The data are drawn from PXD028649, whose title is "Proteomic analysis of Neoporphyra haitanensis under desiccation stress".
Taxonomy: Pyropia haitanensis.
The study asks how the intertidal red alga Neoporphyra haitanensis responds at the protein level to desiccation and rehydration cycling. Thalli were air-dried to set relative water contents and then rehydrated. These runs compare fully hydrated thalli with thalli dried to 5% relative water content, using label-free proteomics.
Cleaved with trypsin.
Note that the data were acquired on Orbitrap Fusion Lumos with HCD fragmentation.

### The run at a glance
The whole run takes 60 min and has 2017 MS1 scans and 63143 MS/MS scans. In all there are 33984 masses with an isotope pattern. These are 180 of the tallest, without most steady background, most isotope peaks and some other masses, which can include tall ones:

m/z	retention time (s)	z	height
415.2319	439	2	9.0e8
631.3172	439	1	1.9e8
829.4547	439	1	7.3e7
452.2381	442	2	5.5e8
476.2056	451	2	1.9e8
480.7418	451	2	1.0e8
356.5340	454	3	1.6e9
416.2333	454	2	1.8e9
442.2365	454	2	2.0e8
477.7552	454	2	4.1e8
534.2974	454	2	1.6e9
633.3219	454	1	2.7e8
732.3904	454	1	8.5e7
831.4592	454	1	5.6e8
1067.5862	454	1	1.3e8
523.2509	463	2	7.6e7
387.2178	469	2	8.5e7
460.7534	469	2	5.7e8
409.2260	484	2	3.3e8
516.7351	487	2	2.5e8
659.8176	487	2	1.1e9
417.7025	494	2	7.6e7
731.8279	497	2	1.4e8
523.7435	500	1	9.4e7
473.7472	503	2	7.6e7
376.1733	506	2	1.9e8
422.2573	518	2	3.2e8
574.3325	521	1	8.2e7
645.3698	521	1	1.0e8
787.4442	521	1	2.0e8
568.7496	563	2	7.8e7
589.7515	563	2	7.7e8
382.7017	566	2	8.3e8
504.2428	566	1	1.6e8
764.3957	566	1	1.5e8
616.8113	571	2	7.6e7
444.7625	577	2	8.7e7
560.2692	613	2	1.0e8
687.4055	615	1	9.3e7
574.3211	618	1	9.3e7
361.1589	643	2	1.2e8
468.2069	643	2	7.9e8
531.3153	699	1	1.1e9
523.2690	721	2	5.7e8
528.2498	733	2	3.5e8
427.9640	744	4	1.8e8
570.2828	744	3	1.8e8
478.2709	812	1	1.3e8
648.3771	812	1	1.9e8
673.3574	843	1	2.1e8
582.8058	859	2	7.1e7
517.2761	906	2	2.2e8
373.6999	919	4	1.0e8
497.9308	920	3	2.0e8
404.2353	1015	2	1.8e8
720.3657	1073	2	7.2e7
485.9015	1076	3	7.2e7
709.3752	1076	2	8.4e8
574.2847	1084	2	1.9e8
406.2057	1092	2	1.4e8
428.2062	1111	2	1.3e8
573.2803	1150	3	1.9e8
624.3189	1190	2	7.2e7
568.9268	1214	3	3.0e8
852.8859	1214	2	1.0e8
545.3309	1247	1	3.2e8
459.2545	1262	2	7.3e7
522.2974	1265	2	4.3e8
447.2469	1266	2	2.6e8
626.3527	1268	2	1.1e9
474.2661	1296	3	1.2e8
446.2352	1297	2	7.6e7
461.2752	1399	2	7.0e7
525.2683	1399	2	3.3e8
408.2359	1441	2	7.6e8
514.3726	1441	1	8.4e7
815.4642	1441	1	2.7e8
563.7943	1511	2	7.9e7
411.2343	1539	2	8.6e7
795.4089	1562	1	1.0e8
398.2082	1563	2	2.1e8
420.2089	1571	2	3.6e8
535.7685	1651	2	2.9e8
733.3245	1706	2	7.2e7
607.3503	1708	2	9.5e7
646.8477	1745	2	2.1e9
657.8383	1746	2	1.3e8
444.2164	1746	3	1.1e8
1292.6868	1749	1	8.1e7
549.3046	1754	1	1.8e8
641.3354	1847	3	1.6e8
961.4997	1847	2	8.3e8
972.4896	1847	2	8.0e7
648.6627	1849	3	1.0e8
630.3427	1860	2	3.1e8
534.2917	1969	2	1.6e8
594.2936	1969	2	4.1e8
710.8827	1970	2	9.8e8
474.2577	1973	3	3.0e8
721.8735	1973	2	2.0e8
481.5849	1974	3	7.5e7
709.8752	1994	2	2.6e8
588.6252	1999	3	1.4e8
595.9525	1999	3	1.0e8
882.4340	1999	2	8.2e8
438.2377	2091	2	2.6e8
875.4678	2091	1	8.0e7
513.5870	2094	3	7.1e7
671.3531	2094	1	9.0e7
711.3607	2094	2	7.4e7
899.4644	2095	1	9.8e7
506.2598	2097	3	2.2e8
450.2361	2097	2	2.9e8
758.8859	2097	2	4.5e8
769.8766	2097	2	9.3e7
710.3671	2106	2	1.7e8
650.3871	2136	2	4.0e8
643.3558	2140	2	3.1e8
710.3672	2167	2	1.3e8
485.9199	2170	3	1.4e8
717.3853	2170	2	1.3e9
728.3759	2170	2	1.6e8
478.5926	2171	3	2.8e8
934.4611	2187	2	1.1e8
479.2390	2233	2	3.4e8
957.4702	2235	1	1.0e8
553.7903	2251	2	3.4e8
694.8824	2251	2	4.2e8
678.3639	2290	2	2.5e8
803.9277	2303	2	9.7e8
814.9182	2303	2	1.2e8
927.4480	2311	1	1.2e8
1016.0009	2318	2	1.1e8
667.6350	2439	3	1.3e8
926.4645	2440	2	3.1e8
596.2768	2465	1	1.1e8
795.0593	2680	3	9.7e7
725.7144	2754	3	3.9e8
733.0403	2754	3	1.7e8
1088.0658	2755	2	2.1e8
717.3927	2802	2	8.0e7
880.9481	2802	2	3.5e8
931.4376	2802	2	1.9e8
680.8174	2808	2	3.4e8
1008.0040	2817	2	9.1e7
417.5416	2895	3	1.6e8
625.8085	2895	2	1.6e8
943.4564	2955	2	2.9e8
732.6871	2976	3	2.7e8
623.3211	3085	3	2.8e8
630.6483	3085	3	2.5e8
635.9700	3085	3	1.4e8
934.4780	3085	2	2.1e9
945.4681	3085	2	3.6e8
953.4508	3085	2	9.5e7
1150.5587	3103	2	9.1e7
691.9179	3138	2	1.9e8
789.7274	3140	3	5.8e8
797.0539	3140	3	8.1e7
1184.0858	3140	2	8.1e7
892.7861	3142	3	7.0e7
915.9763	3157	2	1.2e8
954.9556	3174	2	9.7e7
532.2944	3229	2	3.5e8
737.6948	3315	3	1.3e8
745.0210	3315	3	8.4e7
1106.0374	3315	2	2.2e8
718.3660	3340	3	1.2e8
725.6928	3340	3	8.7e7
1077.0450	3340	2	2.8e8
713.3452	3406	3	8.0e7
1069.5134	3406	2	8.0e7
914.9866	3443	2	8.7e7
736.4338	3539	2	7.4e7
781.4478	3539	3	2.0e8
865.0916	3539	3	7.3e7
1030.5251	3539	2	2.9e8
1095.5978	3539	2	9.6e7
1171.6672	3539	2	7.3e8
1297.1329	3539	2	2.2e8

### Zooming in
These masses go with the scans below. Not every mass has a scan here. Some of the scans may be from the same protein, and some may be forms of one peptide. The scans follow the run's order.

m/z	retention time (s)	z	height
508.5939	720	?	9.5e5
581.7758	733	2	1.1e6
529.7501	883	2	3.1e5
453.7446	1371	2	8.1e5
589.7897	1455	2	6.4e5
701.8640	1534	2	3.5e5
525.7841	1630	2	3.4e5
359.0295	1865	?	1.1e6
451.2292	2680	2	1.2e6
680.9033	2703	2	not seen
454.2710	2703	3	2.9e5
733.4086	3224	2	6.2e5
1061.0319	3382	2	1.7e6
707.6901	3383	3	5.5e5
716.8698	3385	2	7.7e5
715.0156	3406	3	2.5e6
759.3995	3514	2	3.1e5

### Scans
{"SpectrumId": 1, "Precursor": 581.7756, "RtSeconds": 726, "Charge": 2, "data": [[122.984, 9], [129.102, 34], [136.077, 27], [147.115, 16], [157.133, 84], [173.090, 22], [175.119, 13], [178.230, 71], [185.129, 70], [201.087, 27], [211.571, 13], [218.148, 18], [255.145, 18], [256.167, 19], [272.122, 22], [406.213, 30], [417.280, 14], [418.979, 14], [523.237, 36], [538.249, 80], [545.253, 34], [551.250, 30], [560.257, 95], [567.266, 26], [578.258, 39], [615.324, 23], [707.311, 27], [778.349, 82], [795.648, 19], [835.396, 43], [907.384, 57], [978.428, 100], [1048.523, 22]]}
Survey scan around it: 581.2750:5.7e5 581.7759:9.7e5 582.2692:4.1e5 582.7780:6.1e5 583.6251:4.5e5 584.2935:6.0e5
Matches:
1. ALAEAEGDGMAK | 0.99
Matched peaks:
  129.102 y1-H2O
  147.115 y1
  157.133 a2
  185.129 b2
  201.087 internal AE
  218.148 y2
  256.167 b3
  406.213 y4
  560.257 y6-H2O
  567.266 b6-H2O
  578.258 y6
  707.311 y7
  778.349 y8
  907.384 y9
  978.428 y10

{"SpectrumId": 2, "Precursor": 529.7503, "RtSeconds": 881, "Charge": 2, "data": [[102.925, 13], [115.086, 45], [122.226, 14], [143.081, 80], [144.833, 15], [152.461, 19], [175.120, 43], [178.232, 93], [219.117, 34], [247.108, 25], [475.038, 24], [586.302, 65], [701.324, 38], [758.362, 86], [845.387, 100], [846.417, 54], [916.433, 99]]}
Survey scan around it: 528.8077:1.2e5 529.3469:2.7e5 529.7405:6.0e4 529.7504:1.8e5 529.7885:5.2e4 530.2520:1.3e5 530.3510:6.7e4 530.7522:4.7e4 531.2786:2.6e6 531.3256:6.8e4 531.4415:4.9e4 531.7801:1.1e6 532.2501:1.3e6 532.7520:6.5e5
Matches:
1. AAASGDFYTR | 0.99
Matched peaks:
  115.086 a2
  143.081 b2
  175.120 y1
  586.302 y4
  701.324 y5
  758.362 y6
  845.387 y7
  916.433 y8

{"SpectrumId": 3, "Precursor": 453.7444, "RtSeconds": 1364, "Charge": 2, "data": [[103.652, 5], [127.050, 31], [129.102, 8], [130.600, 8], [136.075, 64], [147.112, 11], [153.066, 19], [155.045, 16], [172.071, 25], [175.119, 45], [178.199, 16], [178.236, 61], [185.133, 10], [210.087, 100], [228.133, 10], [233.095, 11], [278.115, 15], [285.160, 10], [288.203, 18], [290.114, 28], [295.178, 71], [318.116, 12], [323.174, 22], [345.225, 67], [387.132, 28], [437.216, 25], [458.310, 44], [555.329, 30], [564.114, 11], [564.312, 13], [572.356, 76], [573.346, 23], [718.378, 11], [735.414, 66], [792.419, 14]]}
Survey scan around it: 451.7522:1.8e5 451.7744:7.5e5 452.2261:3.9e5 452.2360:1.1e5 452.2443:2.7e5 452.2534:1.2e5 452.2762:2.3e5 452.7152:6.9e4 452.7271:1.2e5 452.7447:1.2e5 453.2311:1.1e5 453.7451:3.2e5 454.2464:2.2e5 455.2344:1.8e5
Matches:
1. GNYNLGLR | 0.99
Matched peaks:
  136.075 immonium Y
  155.045 b2-NH3
  172.071 b2
  175.119 y1
  228.133 internal NL
  278.115 internal NY
  288.203 y2
  345.225 y3
  458.310 y4
  555.329 y5-NH3
  572.356 y5
  735.414 y6

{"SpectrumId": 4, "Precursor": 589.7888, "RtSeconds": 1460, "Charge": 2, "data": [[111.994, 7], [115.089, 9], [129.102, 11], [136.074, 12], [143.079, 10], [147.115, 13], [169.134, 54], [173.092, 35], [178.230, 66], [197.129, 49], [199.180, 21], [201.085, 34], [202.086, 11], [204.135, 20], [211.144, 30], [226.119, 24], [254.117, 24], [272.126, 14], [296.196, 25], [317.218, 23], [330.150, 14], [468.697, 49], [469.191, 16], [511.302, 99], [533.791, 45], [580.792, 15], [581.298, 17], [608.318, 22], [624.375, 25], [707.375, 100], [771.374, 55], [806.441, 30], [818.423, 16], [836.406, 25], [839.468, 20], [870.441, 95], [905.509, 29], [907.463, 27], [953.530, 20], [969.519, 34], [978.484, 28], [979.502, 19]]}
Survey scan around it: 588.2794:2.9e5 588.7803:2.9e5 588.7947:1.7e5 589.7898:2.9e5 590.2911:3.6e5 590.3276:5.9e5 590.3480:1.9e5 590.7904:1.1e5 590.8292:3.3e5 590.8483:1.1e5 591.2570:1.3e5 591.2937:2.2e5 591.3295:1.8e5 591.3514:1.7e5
Matches:
1. EAAAEGGFELGK | 0.99
Matched peaks:
  129.102 y1-H2O
  147.115 y1
  173.092 a2
  201.085 b2
  204.135 y2
  254.117 b3-H2O
  272.126 b3
  317.218 y3
  580.792 prec-H2O++
  581.298 prec-H2O++ M+1
  707.375 y7
  836.406 y8
  907.463 y9
  978.484 y10

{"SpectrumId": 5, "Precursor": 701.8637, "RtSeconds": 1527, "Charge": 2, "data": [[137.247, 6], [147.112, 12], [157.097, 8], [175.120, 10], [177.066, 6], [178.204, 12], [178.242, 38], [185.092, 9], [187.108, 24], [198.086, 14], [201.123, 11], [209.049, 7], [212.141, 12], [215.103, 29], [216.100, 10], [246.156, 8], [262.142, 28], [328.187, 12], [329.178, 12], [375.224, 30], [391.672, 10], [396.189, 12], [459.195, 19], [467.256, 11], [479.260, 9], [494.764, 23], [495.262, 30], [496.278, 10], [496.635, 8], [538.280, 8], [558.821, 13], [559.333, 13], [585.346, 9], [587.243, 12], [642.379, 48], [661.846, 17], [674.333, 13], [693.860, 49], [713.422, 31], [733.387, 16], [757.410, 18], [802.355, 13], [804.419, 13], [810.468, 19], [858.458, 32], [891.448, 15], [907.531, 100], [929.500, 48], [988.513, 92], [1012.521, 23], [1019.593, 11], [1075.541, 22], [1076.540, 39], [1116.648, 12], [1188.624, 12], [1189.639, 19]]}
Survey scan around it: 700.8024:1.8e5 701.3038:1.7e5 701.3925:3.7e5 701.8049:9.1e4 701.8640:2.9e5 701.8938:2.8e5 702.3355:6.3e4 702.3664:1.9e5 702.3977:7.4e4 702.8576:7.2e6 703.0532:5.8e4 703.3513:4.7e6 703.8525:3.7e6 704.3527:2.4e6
Matches:
1. DVLSPSASGESVVR | 0.98
Matched peaks:
  175.120 y1
  187.108 a2
  198.086 internal ASG-H2O
  215.103 b2
  216.100 internal ASG
  328.187 b3
  494.764 y10++
  538.280 y11++
  733.387 y7
  804.419 y8
  891.448 y9
  988.513 y10
  1075.541 y11
  1188.624 y12

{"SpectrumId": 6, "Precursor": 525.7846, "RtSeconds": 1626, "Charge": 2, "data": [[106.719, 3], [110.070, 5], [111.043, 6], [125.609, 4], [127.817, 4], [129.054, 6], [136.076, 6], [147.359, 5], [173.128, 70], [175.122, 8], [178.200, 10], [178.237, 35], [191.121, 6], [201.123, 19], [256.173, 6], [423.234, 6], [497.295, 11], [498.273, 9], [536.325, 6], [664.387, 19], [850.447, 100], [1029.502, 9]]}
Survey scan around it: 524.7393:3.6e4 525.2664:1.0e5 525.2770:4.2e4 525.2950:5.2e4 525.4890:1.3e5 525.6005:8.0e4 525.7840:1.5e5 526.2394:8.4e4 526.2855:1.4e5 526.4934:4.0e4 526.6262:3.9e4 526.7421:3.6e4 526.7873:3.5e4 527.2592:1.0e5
Matches:
1. TVGEQLTFR | 0.90
Matched peaks:
  173.128 a2
  175.122 y1
  201.123 b2
  423.234 y3
  536.325 y4
  664.387 y5
  850.447 y7

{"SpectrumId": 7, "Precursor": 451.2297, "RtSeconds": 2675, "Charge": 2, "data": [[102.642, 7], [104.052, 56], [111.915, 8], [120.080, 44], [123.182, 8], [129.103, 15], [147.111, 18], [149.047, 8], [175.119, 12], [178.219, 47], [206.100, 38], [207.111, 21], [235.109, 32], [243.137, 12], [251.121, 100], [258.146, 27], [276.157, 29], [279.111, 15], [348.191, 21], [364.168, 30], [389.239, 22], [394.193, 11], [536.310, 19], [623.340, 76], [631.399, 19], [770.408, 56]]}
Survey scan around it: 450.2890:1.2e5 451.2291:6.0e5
Matches:
1. MFSFLEK | 0.99
Matched peaks:
  104.052 immonium M
  120.080 immonium F
  129.103 y1-H2O
  147.111 y1
  207.111 internal FS-CO
  235.109 internal FS
  251.121 a2
  258.146 y2-H2O
  276.157 y2
  279.111 b2
  348.191 internal SFL
  389.239 y3
  536.310 y4
  623.340 y5
  770.408 y6

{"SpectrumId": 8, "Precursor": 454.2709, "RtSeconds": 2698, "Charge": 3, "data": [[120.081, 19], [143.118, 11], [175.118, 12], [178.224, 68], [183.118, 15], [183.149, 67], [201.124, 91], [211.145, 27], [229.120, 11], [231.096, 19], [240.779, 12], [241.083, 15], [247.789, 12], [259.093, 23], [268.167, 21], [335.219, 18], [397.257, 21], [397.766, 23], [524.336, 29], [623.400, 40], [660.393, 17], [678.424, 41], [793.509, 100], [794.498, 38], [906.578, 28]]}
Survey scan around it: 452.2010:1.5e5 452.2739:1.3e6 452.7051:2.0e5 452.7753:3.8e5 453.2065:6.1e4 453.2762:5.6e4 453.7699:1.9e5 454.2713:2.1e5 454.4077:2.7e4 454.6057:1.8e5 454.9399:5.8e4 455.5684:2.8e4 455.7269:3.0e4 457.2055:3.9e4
Matches:
1. EEVPIGIVVHLR | 0.99
Matched peaks:
  175.118 y1
  231.096 a2
  241.083 b2-H2O
  259.093 b2
  268.167 internal PIG
  335.219 y9+++
  397.257 y7++
  524.336 y4
  623.400 y5
  793.509 y7
  906.578 y8

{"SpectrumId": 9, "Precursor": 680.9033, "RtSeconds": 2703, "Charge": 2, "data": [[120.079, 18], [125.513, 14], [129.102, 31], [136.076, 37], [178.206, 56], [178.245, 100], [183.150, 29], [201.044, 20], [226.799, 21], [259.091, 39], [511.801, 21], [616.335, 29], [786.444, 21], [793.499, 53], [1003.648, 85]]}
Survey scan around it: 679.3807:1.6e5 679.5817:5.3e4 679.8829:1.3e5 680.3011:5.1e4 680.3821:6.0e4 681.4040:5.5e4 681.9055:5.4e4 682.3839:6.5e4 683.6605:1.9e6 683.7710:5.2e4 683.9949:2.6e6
Matches:
1. EEVPIGIVVHLR | 0.90
Matched peaks:
  259.091 b2
  793.499 y7
  1003.648 y9

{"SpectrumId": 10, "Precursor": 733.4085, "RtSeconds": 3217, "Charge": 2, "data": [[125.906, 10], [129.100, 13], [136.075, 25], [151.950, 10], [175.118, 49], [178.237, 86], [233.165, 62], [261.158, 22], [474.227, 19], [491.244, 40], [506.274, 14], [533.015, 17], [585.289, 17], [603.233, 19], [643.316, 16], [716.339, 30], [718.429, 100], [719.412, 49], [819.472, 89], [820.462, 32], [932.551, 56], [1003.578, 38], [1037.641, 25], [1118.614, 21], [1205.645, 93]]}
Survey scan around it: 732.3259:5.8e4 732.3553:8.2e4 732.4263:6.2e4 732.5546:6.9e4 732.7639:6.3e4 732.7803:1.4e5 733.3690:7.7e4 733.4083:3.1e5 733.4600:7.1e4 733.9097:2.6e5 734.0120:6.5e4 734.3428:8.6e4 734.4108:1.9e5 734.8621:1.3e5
Matches:
1. IFSDALTPVLAYR | 0.99
Matched peaks:
  136.075 immonium Y
  175.118 y1
  233.165 a2
  261.158 b2
  819.472 y7
  932.551 y8
  1118.614 y10
  1205.645 y11

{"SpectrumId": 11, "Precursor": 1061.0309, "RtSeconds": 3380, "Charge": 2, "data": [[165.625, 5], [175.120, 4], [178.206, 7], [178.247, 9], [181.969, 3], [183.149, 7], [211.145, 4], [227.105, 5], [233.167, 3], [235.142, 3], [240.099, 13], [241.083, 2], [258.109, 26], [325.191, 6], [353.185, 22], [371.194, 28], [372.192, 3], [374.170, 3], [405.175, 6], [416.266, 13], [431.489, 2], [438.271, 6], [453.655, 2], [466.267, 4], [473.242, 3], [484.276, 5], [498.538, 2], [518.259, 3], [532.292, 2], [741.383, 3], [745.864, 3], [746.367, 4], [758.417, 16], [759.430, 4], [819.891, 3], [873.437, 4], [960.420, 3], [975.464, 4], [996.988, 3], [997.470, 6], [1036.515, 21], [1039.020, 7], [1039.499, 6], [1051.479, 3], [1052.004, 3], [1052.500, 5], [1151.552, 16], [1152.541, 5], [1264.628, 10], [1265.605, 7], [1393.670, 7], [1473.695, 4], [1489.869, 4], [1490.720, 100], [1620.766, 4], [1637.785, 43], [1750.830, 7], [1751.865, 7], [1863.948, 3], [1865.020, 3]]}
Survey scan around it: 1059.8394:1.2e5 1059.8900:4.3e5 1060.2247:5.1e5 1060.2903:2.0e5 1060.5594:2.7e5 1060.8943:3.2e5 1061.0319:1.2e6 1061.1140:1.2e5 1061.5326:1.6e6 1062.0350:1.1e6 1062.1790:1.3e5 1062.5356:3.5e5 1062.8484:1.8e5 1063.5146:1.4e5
Matches:
1. EQLIFPEIDYDNIDQIR | 0.99
Matched peaks:
  175.120 y1
  227.105 internal PE
  240.099 b2-H2O
  241.083 b2-NH3
  258.109 b2
  353.185 b3-H2O
  371.194 b3
  374.170 internal FPE
  416.266 y3
  466.267 b4-H2O
  484.276 b4
  741.383 y6-NH3
  745.864 y12++
  746.367 y12++ M+1
  758.417 y6
  873.437 y7
  1036.515 y8
  1052.500 prec-NH3++
  1151.552 y9
  1264.628 y10
  1393.670 y11
  1473.695 y12-NH3
  1490.720 y12
  1620.766 y13-NH3
  1637.785 y13
  1863.948 y15

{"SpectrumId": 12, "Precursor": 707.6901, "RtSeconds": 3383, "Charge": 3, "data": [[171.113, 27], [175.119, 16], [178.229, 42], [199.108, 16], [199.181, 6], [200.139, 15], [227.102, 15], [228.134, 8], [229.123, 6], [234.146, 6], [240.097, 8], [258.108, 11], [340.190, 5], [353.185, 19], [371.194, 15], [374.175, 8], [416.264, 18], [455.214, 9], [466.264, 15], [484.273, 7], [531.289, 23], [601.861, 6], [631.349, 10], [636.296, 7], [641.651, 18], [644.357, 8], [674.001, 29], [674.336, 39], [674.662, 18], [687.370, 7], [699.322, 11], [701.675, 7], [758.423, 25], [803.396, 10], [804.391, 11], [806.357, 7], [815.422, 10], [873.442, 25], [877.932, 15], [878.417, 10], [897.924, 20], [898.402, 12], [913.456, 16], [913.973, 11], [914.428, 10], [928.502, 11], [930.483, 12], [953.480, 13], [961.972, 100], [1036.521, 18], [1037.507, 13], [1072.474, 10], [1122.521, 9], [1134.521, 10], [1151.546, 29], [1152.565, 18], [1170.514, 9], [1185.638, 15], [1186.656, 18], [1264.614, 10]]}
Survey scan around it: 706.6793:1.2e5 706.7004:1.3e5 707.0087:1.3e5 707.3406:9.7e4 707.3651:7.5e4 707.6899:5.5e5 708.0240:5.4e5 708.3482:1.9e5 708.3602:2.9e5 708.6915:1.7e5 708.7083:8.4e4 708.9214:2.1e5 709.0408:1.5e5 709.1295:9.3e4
The same neutral mass as scan 11, in a different charge state and at about the same time. Shared peaks include that scan's b4, y1, y3, y6, y7, y8, y9 and y10.
Matches:
1. EQLIFPEIDYDNIDQIR | 0.99
Matched peaks:
  175.119 y1
  240.097 b2-H2O
  258.108 b2
  340.190 internal PEI
  353.185 b3-H2O
  371.194 b3
  374.175 internal FPE
  416.264 y3
  455.214 internal PEID
  466.264 b4-H2O
  484.273 b4
  531.289 y4
  631.349 b5
  701.675 prec-H2O+++
  758.423 y6
  873.442 y7
  953.480 b8-NH3
  1036.521 y8
  1134.521 y9-NH3
  1151.546 y9
  1264.614 y10

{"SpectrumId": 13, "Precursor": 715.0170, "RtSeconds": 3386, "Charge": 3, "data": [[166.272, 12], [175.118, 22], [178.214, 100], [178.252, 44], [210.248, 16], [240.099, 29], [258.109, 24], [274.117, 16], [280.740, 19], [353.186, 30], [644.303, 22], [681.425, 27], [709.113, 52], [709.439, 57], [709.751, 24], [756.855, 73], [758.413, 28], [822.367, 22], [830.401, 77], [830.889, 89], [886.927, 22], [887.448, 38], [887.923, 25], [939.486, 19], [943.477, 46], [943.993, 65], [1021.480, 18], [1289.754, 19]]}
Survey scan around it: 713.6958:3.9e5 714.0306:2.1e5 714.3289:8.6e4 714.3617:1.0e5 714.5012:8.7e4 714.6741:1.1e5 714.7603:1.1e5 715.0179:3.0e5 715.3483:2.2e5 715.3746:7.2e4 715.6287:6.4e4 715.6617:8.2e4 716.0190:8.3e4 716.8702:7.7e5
Matches:
1. EQLIFPEIDYDNIDQIR with a sodium ion in place of a proton (+21.982 Da) (unlocalised) | 0.40
Matched peaks:
  175.118 y1
  240.099 b2-H2O
  258.109 b2
  353.186 b3-H2O
  756.855 y12++
  758.413 y6
  830.401 y13++
  886.927 y14++
  943.477 y15++

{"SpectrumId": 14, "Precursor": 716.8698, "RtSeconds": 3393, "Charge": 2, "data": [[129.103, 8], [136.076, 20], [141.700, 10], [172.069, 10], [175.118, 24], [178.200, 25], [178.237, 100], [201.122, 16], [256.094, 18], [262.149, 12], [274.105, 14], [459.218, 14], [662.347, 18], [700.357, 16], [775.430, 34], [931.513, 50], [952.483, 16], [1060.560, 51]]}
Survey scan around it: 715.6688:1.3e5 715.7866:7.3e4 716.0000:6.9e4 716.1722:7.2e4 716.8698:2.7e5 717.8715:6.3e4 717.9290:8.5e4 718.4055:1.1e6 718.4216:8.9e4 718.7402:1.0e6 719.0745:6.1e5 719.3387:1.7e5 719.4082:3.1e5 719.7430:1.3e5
Matches:
1. GDTVEGVLSELTGR | 0.90
Matched peaks:
  175.118 y1
  201.122 internal TV
  256.094 b3-H2O
  274.105 b3
  662.347 y6
  775.430 y7
  931.513 y9
  1060.560 y10

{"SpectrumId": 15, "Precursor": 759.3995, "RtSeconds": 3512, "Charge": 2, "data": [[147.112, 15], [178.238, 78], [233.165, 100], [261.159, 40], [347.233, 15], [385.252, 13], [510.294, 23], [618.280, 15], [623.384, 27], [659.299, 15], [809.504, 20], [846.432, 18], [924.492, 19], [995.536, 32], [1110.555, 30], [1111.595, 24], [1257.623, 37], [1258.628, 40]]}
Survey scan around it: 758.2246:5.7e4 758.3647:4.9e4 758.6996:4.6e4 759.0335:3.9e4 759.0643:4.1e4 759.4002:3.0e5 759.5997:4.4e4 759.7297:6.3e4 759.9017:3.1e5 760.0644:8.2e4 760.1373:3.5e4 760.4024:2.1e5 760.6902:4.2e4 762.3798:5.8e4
Matches:
1. FLFDADSVIYSIK | 0.99
Matched peaks:
  147.112 y1
  233.165 a2
  261.159 b2
  347.233 y3
  510.294 y4
  623.384 y5
  924.492 y8
  995.536 y9
  1110.555 y10
  1257.623 y11
  1258.628 y11 M+1

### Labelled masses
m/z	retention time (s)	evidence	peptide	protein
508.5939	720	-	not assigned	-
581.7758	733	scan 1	ALAEAEGDGMAK	Uncharacterized protein (A0ACC3CC29)
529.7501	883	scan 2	AAASGDFYTR	Uncharacterized protein (A0ACC3BP45)
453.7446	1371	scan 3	GNYNLGLR	rpl5
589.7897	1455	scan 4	EAAAEGGFELGK	Uncharacterized protein (A0ACC3CC29)
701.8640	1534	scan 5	DVLSPSASGESVVR	Uncharacterized protein (A0ACC3BP45)
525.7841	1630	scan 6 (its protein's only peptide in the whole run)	TVGEQLTFR	Uncharacterized protein (A0ACC3C1C7) (rests on one peptide)
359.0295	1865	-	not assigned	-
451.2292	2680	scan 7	MFSFLEK	rpl5
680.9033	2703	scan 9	EEVPIGIVVHLR	rpl5
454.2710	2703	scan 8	EEVPIGIVVHLR	rpl5
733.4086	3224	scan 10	IFSDALTPVLAYR	Uncharacterized protein (A0ACC3BKN8)
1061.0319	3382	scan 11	EQLIFPEIDYDNIDQIR	rpl5
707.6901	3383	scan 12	EQLIFPEIDYDNIDQIR	rpl5
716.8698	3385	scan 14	GDTVEGVLSELTGR	Uncharacterized protein (A0ACC3BP45)
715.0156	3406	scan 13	EQLIFPEIDYDNIDQIR, carrying a sodium ion in place of a proton (+21.982 Da) at an undetermined site (only a guess)	rpl5, if the peptide is right
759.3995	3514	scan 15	FLFDADSVIYSIK	Uncharacterized protein (A0ACC3BTA2)

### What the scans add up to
- Scans 1 and 4: 2 peptides of Uncharacterized protein (I4F81_010057, A0ACC3CC29, Pyropia yezoensis). These scans cover residues 478-489 and 500-511 of its 584 residues.
- Scans 2, 5 and 14: 3 peptides of Uncharacterized protein (I4F81_002106, A0ACC3BP45, Pyropia yezoensis). These scans cover residues 130-143, 240-249 and 371-384 of its 398 residues.
- Scans 3, 7, 8, 9, 11 and 12: 4 peptides of Large ribosomal subunit protein uL5c (rpl5, M9PQP8, Pyropia haitanensis). These scans cover residues 80-91, 95-101 and 125-149 of its 179 residues. Scan 13 may belong here too.